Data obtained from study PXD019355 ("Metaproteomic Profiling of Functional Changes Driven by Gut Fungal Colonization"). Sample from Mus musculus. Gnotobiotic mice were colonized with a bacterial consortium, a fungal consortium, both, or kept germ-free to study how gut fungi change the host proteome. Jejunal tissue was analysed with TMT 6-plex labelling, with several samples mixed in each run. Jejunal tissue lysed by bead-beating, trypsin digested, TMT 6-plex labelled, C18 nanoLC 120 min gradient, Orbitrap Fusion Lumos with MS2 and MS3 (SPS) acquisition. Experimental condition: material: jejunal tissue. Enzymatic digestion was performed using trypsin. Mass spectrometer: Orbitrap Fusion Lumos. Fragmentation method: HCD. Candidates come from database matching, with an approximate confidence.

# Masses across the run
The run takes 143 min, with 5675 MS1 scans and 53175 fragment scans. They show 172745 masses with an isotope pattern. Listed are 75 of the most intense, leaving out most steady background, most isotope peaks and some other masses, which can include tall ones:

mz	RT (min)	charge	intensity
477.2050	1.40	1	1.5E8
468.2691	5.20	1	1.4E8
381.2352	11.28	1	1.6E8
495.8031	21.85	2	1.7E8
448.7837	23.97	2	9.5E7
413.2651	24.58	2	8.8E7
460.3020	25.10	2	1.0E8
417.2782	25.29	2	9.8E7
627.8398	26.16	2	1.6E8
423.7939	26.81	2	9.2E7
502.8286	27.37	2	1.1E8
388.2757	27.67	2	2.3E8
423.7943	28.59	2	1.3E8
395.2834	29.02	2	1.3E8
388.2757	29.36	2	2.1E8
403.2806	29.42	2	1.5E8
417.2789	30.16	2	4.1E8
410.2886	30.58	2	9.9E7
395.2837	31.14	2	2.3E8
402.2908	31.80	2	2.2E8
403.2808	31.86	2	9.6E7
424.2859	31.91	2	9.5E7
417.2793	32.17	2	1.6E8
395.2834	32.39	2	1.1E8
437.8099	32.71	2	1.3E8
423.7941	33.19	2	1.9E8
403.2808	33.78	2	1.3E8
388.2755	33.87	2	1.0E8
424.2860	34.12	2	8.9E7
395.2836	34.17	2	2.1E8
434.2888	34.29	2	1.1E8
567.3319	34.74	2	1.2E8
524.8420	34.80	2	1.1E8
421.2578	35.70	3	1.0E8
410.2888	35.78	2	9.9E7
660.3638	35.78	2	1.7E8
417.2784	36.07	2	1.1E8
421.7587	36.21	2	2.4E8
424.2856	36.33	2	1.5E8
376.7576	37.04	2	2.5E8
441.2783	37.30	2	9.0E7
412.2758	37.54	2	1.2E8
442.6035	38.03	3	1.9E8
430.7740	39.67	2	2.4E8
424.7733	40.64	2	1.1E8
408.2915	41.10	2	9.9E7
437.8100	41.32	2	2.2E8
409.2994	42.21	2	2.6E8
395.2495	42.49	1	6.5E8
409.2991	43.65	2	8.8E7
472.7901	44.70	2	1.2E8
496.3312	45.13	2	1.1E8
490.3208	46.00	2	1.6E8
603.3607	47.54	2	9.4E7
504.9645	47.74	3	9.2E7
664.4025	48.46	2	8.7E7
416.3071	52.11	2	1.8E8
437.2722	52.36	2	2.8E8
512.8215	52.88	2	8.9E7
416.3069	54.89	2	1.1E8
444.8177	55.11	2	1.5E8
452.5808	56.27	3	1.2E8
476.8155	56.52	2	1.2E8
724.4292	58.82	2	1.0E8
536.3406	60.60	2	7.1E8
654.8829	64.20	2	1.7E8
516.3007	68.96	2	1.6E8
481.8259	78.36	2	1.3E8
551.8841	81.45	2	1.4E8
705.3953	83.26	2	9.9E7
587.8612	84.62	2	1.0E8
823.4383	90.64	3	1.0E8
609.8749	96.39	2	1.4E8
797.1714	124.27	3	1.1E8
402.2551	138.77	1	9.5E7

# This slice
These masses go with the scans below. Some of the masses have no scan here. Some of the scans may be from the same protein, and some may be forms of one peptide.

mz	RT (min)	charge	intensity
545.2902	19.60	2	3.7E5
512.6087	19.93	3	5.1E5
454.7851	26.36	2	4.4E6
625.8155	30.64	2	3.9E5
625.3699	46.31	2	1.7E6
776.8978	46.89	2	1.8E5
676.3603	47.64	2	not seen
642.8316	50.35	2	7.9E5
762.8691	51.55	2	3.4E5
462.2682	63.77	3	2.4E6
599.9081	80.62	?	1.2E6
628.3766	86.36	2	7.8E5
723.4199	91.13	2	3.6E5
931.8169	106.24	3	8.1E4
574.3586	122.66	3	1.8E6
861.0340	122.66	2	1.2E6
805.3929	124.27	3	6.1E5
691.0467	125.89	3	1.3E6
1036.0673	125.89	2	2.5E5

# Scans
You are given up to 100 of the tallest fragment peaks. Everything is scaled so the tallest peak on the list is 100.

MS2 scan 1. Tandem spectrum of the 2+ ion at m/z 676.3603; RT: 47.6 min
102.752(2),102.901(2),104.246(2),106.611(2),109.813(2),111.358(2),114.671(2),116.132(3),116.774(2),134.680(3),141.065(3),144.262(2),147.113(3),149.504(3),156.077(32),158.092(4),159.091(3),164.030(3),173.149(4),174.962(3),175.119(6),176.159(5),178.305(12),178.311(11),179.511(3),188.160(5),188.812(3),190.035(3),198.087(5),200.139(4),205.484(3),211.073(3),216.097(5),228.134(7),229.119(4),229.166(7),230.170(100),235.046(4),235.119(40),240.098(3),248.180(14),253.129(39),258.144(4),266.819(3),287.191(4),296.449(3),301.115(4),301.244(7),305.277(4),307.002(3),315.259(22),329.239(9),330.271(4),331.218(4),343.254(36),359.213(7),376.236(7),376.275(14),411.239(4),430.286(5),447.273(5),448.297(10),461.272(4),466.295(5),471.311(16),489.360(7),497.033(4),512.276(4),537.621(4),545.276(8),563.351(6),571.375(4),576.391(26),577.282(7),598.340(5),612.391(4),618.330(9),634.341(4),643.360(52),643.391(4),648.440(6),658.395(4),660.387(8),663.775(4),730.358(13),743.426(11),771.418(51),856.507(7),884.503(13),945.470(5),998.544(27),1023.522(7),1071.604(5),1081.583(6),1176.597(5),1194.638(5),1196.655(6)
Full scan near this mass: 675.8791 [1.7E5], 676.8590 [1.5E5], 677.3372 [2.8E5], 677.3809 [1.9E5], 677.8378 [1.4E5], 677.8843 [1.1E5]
ID: [TMT6plex]-LQGDQINTPH (prob. 0.99)
Source protein: Uridine phosphorylase 1 (Upp1, P52624)
Ion assignments: 230.170 is tag ion, 643.360 is b4, 771.418 is b5, 235.119 is y2-H2O, 253.129 is y2, 343.254 is b1, 156.077 is y1, 998.544 is b7, 315.259 is a1, 471.311 is b2, 884.503 is b6, 743.426 is a5, 856.507 is a6, 1196.655 is b9, 1081.583 is b8-H2O, 301.115 is int. QGD

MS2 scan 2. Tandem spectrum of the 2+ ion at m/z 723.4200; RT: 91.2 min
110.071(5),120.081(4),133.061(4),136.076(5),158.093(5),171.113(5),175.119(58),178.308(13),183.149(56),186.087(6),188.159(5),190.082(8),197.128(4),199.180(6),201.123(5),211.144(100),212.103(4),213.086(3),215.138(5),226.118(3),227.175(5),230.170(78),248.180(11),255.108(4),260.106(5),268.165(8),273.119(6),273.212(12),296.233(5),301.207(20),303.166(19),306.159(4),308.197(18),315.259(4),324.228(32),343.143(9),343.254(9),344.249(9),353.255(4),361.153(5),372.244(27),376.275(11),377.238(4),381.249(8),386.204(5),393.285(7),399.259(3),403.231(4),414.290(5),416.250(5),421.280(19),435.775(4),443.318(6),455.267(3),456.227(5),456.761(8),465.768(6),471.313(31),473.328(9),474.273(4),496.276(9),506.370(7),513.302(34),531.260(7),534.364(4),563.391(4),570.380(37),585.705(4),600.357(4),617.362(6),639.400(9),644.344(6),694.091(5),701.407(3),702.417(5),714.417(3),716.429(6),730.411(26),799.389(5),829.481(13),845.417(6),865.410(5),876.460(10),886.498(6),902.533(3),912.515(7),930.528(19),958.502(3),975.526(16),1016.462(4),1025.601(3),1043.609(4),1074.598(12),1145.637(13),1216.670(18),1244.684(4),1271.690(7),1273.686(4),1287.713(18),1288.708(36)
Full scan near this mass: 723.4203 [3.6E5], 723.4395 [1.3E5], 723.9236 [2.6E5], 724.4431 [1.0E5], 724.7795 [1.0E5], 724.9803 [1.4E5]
ID: [TMT6plex]-AAVVC[Carbamidomethyl]VTLLDR (prob. 0.99)
Source protein: Uridine phosphorylase 1 (Upp1, P52624) (or a close relative)
Ion assignments: 230.170 is tag ion, 175.119 is y1, 570.380 is b4, 471.313 is b3, 372.244 is b2, 730.411 is b5, 301.207 is b1, 930.528 is b7, 975.526 is y8, 829.481 is b6, 1145.637 is y10, 1074.598 is y9, 273.212 is a1, 876.460 is y7, 344.249 is a2, 343.143 is int. C[Carbamidomethyl]VT-H2O, 912.515 is b7-H2O, 443.318 is a3, 617.362 is y5, 273.119 is y2-NH3, 716.429 is y6, 158.093 is y1-NH3, 702.417 is a5, 361.153 is int. C[Carbamidomethyl]VT, 386.204 is y3-NH3, 1043.609 is b8, 403.231 is y3, 1025.601 is b8-H2O, 902.533 is a7, 714.417 is precursor-H2O^2+, 958.502 is y8-NH3

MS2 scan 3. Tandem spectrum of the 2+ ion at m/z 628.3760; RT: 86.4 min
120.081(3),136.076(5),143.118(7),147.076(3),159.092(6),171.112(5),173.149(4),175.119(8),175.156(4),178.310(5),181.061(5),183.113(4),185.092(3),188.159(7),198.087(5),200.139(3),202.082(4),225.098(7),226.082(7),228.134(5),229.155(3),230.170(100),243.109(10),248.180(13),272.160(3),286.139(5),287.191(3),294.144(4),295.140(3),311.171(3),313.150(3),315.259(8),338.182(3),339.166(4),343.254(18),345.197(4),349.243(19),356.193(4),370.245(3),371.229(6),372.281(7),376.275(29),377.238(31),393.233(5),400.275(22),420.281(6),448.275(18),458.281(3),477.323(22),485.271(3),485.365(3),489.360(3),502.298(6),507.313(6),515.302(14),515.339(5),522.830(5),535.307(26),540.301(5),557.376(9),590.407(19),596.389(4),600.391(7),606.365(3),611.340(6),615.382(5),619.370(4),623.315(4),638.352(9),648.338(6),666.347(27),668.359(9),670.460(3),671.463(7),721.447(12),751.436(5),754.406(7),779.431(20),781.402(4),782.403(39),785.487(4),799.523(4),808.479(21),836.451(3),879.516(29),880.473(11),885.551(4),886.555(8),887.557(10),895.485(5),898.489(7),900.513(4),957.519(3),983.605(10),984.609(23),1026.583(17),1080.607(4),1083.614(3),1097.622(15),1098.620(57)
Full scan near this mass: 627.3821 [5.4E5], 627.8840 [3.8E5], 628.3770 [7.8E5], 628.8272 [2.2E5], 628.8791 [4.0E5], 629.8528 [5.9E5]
ID: [TMT6plex]-FASMLTK[TMT6plex] (prob. 0.99)
Source protein: Caspase-6 (Casp6, O08738)
Ion assignments: 230.170 is tag ion, 377.238 is b1, 879.516 is y6, 376.275 is y1, 666.347 is b4, 535.307 is b3, 477.323 is y2, 808.479 is y5, 779.431 is b5, 349.243 is a1, 590.407 is y3, 448.275 is b2, 721.447 is y4, 880.473 is b6, 638.352 is a4, 420.281 is a2, 507.313 is a3, 648.338 is b4-H2O, 751.436 is a5, 619.370 is precursor-H2O^2+, 120.081 is imm(F)

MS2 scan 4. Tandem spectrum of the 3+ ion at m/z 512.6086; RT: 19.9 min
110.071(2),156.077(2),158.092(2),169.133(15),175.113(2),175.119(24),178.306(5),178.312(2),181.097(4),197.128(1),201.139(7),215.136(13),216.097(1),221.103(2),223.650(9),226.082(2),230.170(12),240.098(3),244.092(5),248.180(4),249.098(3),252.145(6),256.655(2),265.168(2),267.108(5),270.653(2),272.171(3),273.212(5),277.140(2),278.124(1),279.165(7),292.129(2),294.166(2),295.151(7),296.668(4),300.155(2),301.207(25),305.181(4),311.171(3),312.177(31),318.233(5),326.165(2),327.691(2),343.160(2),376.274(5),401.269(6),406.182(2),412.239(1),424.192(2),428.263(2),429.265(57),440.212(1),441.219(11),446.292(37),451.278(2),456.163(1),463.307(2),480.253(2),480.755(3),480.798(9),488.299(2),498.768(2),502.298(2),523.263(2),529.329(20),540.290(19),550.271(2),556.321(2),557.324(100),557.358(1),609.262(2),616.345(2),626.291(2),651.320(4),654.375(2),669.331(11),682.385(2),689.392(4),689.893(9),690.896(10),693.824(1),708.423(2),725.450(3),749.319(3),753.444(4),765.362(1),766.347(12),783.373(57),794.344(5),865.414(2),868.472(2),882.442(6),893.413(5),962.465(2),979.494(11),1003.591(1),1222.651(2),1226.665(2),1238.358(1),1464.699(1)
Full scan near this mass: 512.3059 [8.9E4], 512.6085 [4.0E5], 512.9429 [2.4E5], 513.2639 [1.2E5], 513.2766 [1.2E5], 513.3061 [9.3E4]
ID: [TMT6plex]-AQQPVNEVEHR (prob. 0.99)
Source protein: NADH dehydrogenase [ubiquinone] iron-sulfur protein 6, mitochondrial (Ndufs6, P52503)
Ion assignments: 557.324 is b3, 783.373 is y6, 429.265 is b2, 312.177 is y2, 301.207 is b1, 175.119 is y1, 529.329 is a3, 540.290 is y4, 169.133 is int. PV-CO, 230.170 is tag ion, 766.347 is y6-NH3, 669.331 is y5, 441.219 is y3, 979.494 is y8, 295.151 is y2-NH3, 882.442 is y7, 401.269 is a2, 244.092 is int. NE, 273.212 is a1, 267.108 is int. EH, 753.444 is b5, 651.320 is y5-H2O, 249.098 is int. EH-H2O, 311.171 is int. PVN, 725.450 is a5, 865.414 is y7-NH3, 158.092 is y1-NH3, 962.465 is y8-NH3, 654.375 is b4, 523.263 is y4-NH3, 326.165 is y5-H2O^2+, 226.082 is int. NE-H2O, 294.166 is y2-H2O, 424.192 is y3-NH3, 110.071 is imm(H), 343.160 is int. VNE, 197.128 is int. PV, 412.239 is b2-NH3, 765.362 is y6-H2O, 440.212 is int. PVNE, 216.097 is int. NE-CO

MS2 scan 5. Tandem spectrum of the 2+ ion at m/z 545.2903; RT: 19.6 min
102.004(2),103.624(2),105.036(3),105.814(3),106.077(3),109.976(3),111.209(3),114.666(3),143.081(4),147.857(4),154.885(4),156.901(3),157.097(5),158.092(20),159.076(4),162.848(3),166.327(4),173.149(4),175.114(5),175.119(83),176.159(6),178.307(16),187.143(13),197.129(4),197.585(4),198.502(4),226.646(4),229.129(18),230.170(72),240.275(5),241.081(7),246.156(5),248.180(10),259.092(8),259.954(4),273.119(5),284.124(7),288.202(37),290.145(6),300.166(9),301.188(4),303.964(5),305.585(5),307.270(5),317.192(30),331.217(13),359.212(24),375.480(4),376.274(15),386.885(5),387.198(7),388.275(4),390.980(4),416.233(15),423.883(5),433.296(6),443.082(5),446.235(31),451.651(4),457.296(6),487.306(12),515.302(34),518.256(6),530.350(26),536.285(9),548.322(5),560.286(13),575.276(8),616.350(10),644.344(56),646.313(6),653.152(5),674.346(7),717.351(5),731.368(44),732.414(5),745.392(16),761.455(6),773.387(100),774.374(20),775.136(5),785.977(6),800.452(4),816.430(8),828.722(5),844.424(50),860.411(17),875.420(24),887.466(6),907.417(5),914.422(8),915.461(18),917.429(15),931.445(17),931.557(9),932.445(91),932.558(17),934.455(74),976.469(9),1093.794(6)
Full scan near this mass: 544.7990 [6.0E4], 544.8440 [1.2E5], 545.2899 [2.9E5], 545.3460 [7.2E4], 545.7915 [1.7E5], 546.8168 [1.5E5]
ID: [TMT6plex]-EGVEEAAR (prob. 0.99)
Source protein: Mitochondrial import inner membrane translocase subunit TIM44 (Timm44, O35857)
Ion assignments: 773.387 is b5, 175.119 is y1, 230.170 is tag ion, 644.344 is b4, 844.424 is b6, 731.368 is y7, 515.302 is b3, 446.235 is y4, 317.192 is y3, 359.212 is b1, 158.092 is y1-NH3, 229.129 is y2-NH3, 915.461 is b7, 745.392 is a5, 416.233 is b2, 331.217 is a1, 487.306 is a3, 616.350 is a4, 300.166 is y3-NH3, 536.285 is precursor-H2O^2+, 816.430 is a6, 259.092 is int. EE, 575.276 is y5, 241.081 is int. EE-H2O, 674.346 is y6, 887.466 is a7, 246.156 is y2, 157.097 is int. GV, 143.081 is int. AA

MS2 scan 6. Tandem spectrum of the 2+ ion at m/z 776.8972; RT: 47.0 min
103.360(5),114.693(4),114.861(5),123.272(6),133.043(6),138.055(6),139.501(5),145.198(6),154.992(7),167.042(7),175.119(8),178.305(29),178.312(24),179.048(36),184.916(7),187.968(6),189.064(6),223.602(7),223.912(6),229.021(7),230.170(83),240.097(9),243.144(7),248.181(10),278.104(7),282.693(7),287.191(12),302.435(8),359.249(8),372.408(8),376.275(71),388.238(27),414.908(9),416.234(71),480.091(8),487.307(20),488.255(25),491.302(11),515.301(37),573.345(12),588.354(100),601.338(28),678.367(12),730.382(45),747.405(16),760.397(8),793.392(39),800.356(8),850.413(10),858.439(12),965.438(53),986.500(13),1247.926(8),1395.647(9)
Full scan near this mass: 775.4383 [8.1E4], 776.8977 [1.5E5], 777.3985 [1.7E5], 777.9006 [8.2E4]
ID: [TMT6plex]-GEVYDGDPDK[TMT6plex] (prob. 0.99)
Source protein: Mitochondrial import inner membrane translocase subunit TIM44 (Timm44, O35857)
Ion assignments: 588.354 is y3, 230.170 is tag ion, 376.275 is y1, 416.234 is b2, 965.438 is b7, 793.392 is b5, 515.301 is b3, 388.238 is a2, 487.307 is a3, 287.191 is b1, 678.367 is b4, 491.302 is y2, 850.413 is b6, 760.397 is y5, 359.249 is y1-NH3

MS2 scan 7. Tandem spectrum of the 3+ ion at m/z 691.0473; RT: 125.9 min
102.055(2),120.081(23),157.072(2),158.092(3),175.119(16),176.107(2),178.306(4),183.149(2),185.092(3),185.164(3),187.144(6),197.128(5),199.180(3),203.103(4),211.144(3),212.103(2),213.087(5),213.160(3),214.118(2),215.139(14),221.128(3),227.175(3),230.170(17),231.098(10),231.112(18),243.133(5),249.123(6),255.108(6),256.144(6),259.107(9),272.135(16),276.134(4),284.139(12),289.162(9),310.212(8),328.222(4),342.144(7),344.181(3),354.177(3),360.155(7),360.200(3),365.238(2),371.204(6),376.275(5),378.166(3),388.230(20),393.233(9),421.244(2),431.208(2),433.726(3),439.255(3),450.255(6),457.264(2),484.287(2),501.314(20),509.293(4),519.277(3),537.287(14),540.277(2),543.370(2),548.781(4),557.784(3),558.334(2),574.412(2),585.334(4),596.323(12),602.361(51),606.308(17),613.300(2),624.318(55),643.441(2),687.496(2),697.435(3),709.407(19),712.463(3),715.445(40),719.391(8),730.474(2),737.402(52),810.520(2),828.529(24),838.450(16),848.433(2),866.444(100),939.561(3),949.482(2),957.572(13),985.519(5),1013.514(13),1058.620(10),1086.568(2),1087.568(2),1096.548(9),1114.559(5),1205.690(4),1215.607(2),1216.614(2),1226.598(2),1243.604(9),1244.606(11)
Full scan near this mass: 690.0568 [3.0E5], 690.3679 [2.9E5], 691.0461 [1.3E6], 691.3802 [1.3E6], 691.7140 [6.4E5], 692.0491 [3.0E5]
ID: [TMT6plex]-YGSSLEFTELLTLVNR (prob. 0.99)
Source protein: Caspase-6 (Casp6, O08738)
Ion assignments: 866.444 is b6, 624.318 is b4, 737.402 is b5, 602.361 is y5, 715.445 is y6, 828.529 is y7, 120.081 is imm(F), 501.314 is y4, 388.230 is y3, 709.407 is a5, 231.112 is int. FT-H2O, 230.170 is tag ion, 606.308 is b4-H2O, 272.135 is y2-NH3, 838.450 is a6, 175.119 is y1, 215.139 is int. LT, 537.287 is b3, 957.572 is y8, 1013.514 is b7, 596.323 is a4, 1244.606 is b9 isotope, 231.098 is int. TE, 1058.620 is y9, 1096.548 is b8-H2O, 393.233 is b1, 1243.604 is b9, 289.162 is y2, 310.212 is int. LLT-H2O, 719.391 is b5-H2O, 360.155 is int. EFT-H2O, 187.144 is int. LT-CO, 371.204 is y3-NH3, 450.255 is b2, 249.123 is int. FT, 243.133 is int. LE, 213.087 is int. TE-H2O, 985.519 is a7, 197.128 is int. LT-H2O, 1114.559 is b8, 328.222 is int. LLT, 1205.690 is y10, 585.334 is y5-NH3, 203.103 is int. TE-CO, 509.293 is a3, 221.128 is int. FT-CO, 344.181 is int. TEL, 227.175 is int. LL, 697.435 is y6-H2O, 158.092 is y1-NH3, 519.277 is b3-H2O, 213.160 is int. LV, 939.561 is y8-H2O, 378.166 is int. EFT, 199.180 is int. LL-CO, 185.164 is int. LV-CO, 1216.614 is a9 isotope, 102.055 is imm(E), 214.118 is int. VN, 848.433 is b6-H2O, 810.520 is y7-H2O, 365.238 is a1, 1087.568 is a8 isotope, 1215.607 is a9, 484.287 is y4-NH3, 1086.568 is a8, 457.264 is int. TELL

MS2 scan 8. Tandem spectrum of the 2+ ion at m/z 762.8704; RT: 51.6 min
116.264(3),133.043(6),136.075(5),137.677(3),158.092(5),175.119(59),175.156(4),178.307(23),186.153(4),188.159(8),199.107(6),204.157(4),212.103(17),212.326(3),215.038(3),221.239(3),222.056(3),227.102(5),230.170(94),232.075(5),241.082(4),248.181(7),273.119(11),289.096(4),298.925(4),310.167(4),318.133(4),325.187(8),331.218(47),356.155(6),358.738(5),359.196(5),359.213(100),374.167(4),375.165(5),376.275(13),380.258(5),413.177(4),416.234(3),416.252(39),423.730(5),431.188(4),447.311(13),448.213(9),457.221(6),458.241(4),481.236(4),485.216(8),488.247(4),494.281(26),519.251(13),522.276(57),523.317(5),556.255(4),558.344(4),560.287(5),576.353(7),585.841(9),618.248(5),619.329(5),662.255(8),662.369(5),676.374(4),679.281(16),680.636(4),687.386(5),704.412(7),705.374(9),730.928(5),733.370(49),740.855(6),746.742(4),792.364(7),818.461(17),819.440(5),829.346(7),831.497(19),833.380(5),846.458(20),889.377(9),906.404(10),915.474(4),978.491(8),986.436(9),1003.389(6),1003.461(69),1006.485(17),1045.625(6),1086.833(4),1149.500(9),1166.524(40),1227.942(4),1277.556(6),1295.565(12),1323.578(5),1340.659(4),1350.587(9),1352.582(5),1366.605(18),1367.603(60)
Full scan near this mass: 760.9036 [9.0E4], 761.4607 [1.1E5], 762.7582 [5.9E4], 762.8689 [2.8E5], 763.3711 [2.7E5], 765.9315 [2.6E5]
ID: [TMT6plex]-EYPNIC[Carbamidomethyl]AGTDR (prob. 0.99)
Source protein: Uridine phosphorylase 1 (Upp1, P52624)
Ion assignments: 359.213 is b1, 230.170 is tag ion, 1003.461 is y9, 175.119 is y1, 522.276 is b2, 733.370 is b4, 331.218 is a1, 1166.524 is y10, 494.281 is a2, 846.458 is b5, 1006.485 is b6, 818.461 is a5, 212.103 is int. PN, 679.281 is y6, 519.251 is y5, 273.119 is y2-NH3, 906.404 is y8, 705.374 is a4, 1149.500 is y10-NH3, 448.213 is y4, 889.377 is y8-NH3, 986.436 is y9-NH3, 325.187 is int. PNI, 662.255 is y6-NH3, 978.491 is a6, 485.216 is int. PNIC[Carbamidomethyl], 792.364 is y7, 133.043 is imm(C(cam)), 619.329 is b3, 158.092 is y1-NH3, 232.075 is int. C[Carbamidomethyl]A, 375.165 is int. YPN, 136.075 is imm(Y), 556.255 is int. PNIC[Carbamidomethyl]A, 374.167 is y3-NH3, 289.096 is int. C[Carbamidomethyl]AG, 488.247 is int. YPNI, 431.188 is y4-NH3

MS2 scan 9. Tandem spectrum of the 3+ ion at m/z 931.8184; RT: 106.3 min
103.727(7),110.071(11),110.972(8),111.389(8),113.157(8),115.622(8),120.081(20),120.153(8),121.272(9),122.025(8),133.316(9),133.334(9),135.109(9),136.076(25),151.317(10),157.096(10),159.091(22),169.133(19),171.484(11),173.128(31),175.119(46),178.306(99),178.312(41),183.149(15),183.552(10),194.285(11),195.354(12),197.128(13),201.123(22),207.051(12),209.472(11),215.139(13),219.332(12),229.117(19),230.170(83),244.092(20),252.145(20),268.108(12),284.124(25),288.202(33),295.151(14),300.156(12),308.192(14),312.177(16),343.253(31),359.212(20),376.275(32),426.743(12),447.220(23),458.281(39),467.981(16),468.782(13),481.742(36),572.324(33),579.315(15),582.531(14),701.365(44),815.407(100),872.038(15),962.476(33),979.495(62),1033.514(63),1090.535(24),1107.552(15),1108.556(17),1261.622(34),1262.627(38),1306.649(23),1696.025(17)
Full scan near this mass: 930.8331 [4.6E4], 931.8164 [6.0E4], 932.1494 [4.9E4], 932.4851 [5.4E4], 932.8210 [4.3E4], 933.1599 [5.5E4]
Compared with scan 4, the neutral mass is about 1257.63 Da heavier. The peaks in common include that scan's y1, y2 and y8.
ID: [TMT6plex]-EVNENFAIDLIAQQPVNEVEHR (prob. 0.99)
Source protein: NADH dehydrogenase [ubiquinone] iron-sulfur protein 6, mitochondrial (Ndufs6, P52503)
Ion assignments: 815.407 is b5, 230.170 is tag ion, 1033.514 is b7, 979.495 is y8, 175.119 is y1, 701.365 is b4, 458.281 is b2, 1262.627 is b9 isotope, 481.742 is y8-NH3^2+, 1261.622 is b9, 572.324 is b3, 962.476 is b6, 1090.535 is y9-NH3, 447.220 is int. FAID, 1306.649 is y11, 359.212 is b1, 120.081 is imm(F), 1108.556 is y9 isotope, 312.177 is y2, 1107.552 is y9, 295.151 is y2-NH3, 300.156 is int. AID, 110.071 is imm(H)

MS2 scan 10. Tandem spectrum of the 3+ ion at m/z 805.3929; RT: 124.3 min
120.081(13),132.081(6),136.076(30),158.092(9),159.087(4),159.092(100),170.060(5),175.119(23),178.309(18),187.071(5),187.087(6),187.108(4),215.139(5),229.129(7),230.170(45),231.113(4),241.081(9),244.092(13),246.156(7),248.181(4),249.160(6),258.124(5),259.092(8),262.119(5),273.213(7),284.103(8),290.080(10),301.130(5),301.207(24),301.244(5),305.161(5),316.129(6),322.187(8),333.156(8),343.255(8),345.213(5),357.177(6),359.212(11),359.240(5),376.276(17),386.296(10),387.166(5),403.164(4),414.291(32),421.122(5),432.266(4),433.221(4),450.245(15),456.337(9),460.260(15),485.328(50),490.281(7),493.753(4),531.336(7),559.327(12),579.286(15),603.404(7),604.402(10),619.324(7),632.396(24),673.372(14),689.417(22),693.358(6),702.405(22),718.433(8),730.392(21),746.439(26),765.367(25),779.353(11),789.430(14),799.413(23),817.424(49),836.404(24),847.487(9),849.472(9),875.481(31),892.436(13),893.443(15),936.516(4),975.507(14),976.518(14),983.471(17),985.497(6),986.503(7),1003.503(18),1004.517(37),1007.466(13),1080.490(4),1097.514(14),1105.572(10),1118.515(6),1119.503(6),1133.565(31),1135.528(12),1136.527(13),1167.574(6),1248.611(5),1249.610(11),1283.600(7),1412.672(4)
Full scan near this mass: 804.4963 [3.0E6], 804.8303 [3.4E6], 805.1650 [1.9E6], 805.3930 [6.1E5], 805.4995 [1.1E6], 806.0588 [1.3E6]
ID: [TMT6plex]-ETVNGSWYIQDLC[Carbamidomethyl]EMLAR (prob. 0.99)
Source protein: Caspase-6 (Casp6, O08738)
Ion assignments: 159.092 is imm(W), 817.424 is b6, 230.170 is tag ion, 136.076 is imm(Y), 799.413 is b6-H2O, 175.119 is y1, 730.392 is b5, 1003.503 is b7, 460.260 is b2, 673.372 is b4, 976.518 is a7 isotope, 789.430 is a6, 975.507 is a7, 1007.466 is y8, 1136.527 is y9 isotope, 892.436 is y7, 559.327 is b3, 1135.528 is y9, 779.353 is y6, 359.212 is b1, 158.092 is y1-NH3, 619.324 is y5, 490.281 is y4, 246.156 is y2, 986.503 is b7-H2O isotope, 229.129 is y2-NH3, 531.336 is a3, 985.497 is b7-H2O, 357.177 is int. IQD, 359.240 is y3, 421.122 is int. C[Carbamidomethyl]EM, 1248.611 is y10, 432.266 is a2, 403.164 is int. LC[Carbamidomethyl]E

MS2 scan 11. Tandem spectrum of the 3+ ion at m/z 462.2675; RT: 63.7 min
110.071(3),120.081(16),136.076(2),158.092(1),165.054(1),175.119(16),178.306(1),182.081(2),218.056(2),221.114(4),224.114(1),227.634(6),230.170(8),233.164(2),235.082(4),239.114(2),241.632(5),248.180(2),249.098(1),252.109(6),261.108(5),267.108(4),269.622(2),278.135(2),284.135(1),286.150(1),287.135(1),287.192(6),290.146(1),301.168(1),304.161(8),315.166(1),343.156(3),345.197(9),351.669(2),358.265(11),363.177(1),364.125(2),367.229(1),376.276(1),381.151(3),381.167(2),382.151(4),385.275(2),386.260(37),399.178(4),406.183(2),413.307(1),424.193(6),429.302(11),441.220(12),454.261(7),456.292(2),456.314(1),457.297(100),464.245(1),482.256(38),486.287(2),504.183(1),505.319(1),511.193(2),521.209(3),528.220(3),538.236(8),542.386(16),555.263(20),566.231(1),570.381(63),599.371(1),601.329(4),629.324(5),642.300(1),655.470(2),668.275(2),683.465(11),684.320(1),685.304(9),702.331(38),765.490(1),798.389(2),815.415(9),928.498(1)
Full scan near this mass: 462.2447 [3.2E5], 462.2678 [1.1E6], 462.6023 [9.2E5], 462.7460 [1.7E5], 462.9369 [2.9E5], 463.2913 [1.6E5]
ID: [TMT6plex]-GVALIFNHER (prob. 0.99)
Source protein: Caspase-6 (Casp6, O08738)
Ion assignments: 457.297 is b3, 570.381 is b4, 702.331 is y5, 386.260 is b2, 555.263 is y4, 175.119 is y1, 120.081 is imm(F), 542.386 is a4, 441.220 is y3, 358.265 is a2, 429.302 is a3, 683.465 is b5, 815.415 is y6, 685.304 is y5-NH3, 538.236 is y4-NH3, 230.170 is tag ion, 304.161 is y2, 252.109 is int. NH, 424.193 is y3-NH3, 287.192 is b1, 399.178 is int. FNH, 221.114 is y3^2+, 267.108 is int. HE, 110.071 is imm(H), 528.220 is int. FNHE, 343.156 is y5-NH3^2+, 381.151 is int. NHE, 798.389 is y6-NH3, 351.669 is y5^2+, 269.622 is y4-NH3^2+, 655.470 is a5, 239.114 is int. HE-CO, 278.135 is y4^2+, 684.320 is y5-H2O, 224.114 is int. NH-CO, 158.092 is y1-NH3, 287.135 is y2-NH3, 249.098 is int. HE-H2O, 286.150 is y2-H2O, 928.498 is y7

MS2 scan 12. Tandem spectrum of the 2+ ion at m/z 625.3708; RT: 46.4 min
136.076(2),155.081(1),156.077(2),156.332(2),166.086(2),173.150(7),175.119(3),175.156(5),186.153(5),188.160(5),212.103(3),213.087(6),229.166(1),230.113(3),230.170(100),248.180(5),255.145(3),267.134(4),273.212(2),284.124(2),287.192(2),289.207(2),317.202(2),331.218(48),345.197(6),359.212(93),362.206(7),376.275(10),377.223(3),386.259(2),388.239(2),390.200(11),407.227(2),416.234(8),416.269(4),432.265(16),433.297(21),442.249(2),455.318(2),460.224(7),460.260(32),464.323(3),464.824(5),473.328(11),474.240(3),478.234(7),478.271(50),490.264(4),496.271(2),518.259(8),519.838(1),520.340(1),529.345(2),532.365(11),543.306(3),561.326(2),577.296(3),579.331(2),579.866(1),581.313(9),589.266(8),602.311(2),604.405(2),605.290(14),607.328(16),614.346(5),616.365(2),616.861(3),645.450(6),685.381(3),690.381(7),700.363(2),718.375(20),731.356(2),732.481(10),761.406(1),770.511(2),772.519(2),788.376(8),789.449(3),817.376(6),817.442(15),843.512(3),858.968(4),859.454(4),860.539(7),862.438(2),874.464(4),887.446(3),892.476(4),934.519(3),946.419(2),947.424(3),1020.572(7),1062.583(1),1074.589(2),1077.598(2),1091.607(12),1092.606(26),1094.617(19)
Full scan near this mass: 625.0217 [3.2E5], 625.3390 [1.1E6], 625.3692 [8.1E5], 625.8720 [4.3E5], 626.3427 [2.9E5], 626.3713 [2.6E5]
ID: [TMT6plex]-C[Carbamidomethyl]QSLVGK[TMT6plex] (prob. 0.99)
Source protein: Caspase-6 (Casp6, O08738)
Ion assignments: 230.170 is tag ion, 433.297 is y2, 718.375 is b4, 817.442 is b5, 605.290 is b3, 390.200 is b1, 532.365 is y3, 376.275 is y1, 732.481 is y5, 518.259 is b2, 362.206 is a1, 690.381 is a4, 860.539 is y6, 645.450 is y4, 490.264 is a2, 874.464 is b6, 416.269 is y2-NH3, 577.296 is a3, 789.449 is a5, 843.512 is y6-NH3, 616.861 is precursor-NH3^2+, 616.365 is precursor-H2O^2+, 700.363 is b4-H2O

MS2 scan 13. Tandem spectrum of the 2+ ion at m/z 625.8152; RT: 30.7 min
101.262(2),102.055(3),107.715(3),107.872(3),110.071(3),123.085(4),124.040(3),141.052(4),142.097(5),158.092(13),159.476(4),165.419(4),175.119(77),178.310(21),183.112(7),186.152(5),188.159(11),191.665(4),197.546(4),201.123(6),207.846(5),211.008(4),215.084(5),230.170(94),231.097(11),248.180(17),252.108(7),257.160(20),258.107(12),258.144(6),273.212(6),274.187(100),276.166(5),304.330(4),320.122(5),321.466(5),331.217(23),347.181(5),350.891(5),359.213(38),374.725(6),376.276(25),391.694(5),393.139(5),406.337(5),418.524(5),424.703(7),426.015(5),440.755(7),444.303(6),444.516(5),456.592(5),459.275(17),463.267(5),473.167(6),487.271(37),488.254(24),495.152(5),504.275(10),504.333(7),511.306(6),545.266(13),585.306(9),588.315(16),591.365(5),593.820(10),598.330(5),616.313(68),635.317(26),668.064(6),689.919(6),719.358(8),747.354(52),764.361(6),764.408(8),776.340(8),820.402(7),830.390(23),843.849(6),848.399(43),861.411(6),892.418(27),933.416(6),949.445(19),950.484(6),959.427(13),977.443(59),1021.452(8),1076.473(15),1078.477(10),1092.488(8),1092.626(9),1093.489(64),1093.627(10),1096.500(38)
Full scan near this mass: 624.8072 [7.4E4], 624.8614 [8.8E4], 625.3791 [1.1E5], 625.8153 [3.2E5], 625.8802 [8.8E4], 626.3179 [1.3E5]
ID: [TMT6plex]-EQEMTEVR (prob. 0.99)
Source protein: Lamin-B2 (Lmnb2, P21619)
Ion assignments: 274.187 is y2, 230.170 is tag ion, 175.119 is y1, 616.313 is b3, 977.443 is b6, 747.354 is b4, 848.399 is b5, 359.213 is b1, 487.271 is b2, 892.418 is y7, 635.317 is y5, 830.390 is b5-H2O, 331.217 is a1, 257.160 is y2-NH3, 949.445 is a6, 459.275 is a2, 588.315 is a3, 158.092 is y1-NH3, 959.427 is b6-H2O, 258.107 is int. QE, 231.097 is int. TE, 504.275 is y4, 719.358 is a4, 820.402 is a5, 764.361 is y6, 102.055 is imm(E)

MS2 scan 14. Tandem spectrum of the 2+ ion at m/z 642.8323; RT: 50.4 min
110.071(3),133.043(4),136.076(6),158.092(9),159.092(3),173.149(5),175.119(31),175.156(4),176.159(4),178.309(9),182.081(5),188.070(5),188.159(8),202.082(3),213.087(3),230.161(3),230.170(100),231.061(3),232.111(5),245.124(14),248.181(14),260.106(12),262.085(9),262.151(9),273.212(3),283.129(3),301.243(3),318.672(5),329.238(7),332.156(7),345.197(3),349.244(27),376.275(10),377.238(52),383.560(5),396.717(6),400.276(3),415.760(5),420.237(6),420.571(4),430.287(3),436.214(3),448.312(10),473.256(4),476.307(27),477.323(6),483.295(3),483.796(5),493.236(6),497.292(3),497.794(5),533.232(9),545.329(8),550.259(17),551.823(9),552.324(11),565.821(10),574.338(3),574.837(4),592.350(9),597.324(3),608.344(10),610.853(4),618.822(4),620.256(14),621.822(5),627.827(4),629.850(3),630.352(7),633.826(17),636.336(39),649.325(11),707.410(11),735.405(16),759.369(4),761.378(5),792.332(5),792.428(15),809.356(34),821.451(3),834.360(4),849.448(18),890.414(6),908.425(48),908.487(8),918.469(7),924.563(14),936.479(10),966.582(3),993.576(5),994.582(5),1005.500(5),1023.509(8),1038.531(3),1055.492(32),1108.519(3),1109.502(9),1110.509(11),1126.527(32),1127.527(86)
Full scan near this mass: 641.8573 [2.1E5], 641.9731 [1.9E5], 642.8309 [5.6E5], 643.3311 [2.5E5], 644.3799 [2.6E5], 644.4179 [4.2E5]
ID: [TMT6plex]-FVC[Carbamidomethyl]VGGSSSR (prob. 0.99)
Source protein: Uridine phosphorylase 1 (Upp1, P52624)
Ion assignments: 230.170 is tag ion, 377.238 is b1, 908.425 is y9, 636.336 is b3, 809.356 is y8, 175.119 is y1, 476.307 is b2, 349.244 is a1, 849.448 is b6, 550.259 is y6, 633.826 is precursor-H2O^2+, 735.405 is b4, 792.428 is b5, 245.124 is y2-NH3, 260.106 is int. VC[Carbamidomethyl], 649.325 is y7, 707.410 is a4, 936.479 is b7, 608.344 is a3, 448.312 is a2, 533.232 is y6-NH3, 158.092 is y1-NH3, 262.151 is y2, 908.487 is a7, 1023.509 is b8, 918.469 is b7-H2O, 332.156 is y3-NH3, 890.414 is y9-H2O, 493.236 is y5, 232.111 is int. VC[Carbamidomethyl]-CO, 1005.500 is b8-H2O, 792.332 is y8-NH3, 133.043 is imm(C(cam)), 436.214 is y4, 202.082 is int. GGS, 821.451 is a6

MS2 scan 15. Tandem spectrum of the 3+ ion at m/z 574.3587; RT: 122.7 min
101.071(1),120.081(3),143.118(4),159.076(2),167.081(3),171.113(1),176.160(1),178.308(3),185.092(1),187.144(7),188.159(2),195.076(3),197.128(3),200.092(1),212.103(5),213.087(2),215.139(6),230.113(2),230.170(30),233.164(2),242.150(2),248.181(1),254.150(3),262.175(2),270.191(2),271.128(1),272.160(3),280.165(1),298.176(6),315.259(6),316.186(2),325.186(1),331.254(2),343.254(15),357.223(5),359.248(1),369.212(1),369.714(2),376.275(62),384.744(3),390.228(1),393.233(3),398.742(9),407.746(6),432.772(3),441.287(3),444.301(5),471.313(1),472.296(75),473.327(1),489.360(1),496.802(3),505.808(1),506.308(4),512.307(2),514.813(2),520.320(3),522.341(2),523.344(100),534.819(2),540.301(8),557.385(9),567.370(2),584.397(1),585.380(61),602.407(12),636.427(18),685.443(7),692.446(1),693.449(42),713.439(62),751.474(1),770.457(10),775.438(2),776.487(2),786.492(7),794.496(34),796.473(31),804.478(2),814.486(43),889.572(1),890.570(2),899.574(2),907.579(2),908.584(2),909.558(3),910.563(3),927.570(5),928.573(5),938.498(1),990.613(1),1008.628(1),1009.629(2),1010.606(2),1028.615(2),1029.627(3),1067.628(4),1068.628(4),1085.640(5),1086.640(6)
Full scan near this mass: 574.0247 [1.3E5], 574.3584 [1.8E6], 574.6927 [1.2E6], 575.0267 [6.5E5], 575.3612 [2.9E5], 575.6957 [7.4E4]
ID: [TMT6plex]-IEIQTLTGLFK[TMT6plex] (prob. 0.99)
Source protein: Caspase-6 (Casp6, O08738)
Ion assignments: 523.344 is y2, 472.296 is b2, 713.439 is b4, 376.275 is y1, 585.380 is b3, 814.486 is b5, 693.449 is y4, 794.496 is y5, 796.473 is b5-H2O, 230.170 is tag ion, 636.427 is y3, 343.254 is b1, 557.385 is a3, 187.144 is int. TL-CO, 685.443 is a4, 786.492 is a5, 315.259 is a1, 215.139 is int. TL, 298.176 is int. TLT-H2O, 444.301 is a2, 928.573 is b6 isotope, 212.103 is int. QT-H2O, 927.570 is b6, 1085.640 is b8, 1068.628 is b8-H2O isotope, 143.118 is int. GL-CO, 1067.628 is b8-H2O, 120.081 is imm(F), 272.160 is int. LTG, 197.128 is int. TL-H2O, 254.150 is int. LTG-H2O, 909.558 is b6-H2O, 1029.627 is b7 isotope, 899.574 is a6, 567.370 is b3-H2O, 262.175 is y2^2+, 159.076 is int. TG, 1010.606 is b7-H2O, 1028.615 is b7, 242.150 is int. IQ, 907.579 is y6, 230.113 is int. QT, 316.186 is int. TLT, 776.487 is y5-H2O, 171.113 is int. GL, 990.613 is y7-H2O, 1008.628 is y7, 101.071 is imm(Q), 359.248 is y1-NH3, 889.572 is y6-H2O

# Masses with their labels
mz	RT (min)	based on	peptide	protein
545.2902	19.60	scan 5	[TMT6plex]-EGVEEAAR	Timm44
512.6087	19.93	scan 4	[TMT6plex]-AQQPVNEVEHR	Ndufs6
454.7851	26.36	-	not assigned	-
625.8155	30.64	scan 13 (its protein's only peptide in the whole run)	[TMT6plex]-EQEMTEVR	Lmnb2 (rests on one peptide)
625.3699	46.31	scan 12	[TMT6plex]-C[Carbamidomethyl]QSLVGK[TMT6plex]	Casp6
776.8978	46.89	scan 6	[TMT6plex]-GEVYDGDPDK[TMT6plex]	Timm44
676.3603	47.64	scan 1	[TMT6plex]-LQGDQINTPH	Upp1
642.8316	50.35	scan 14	[TMT6plex]-FVC[Carbamidomethyl]VGGSSSR	Upp1
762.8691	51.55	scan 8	[TMT6plex]-EYPNIC[Carbamidomethyl]AGTDR	Upp1
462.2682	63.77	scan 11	[TMT6plex]-GVALIFNHER	Casp6
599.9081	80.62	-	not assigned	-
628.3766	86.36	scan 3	[TMT6plex]-FASMLTK[TMT6plex]	Casp6
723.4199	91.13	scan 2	[TMT6plex]-AAVVC[Carbamidomethyl]VTLLDR	Upp1 (or a close relative)
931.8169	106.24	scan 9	[TMT6plex]-EVNENFAIDLIAQQPVNEVEHR	Ndufs6
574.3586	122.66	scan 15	[TMT6plex]-IEIQTLTGLFK[TMT6plex]	Casp6
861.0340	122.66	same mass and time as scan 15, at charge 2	[TMT6plex]-IEIQTLTGLFK[TMT6plex]	Casp6
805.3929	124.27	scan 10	[TMT6plex]-ETVNGSWYIQDLC[Carbamidomethyl]EMLAR	Casp6
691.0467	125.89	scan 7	[TMT6plex]-YGSSLEFTELLTLVNR	Casp6
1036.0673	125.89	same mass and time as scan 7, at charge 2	[TMT6plex]-YGSSLEFTELLTLVNR	Casp6

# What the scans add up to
- Scans 1, 2, 8 and 14: 4 peptides of Uridine phosphorylase 1 (Upp1, P52624). These scans cover residues 56-65, 85-95 and 266-286 of its 311 residues. 1 of the peptides could also come from a close relative.
- Scans 3, 7, 10, 11, 12 and 15: 6 peptides of Caspase-6 (Casp6, O08738). These scans cover residues 28-37, 117-127, 131-137, 203-236 and 260-266 of its 276 residues.
- Scans 4 and 9: 2 peptides of NADH dehydrogenase [ubiquinone] iron-sulfur protein 6, mitochondrial (Ndufs6, P52503). These scans cover residues 54-75 of its 116 residues.
- Scans 5 and 6: 2 peptides of Mitochondrial import inner membrane translocase subunit TIM44 (Timm44, O35857). These scans cover residues 147-154 and 406-415 of its 452 residues.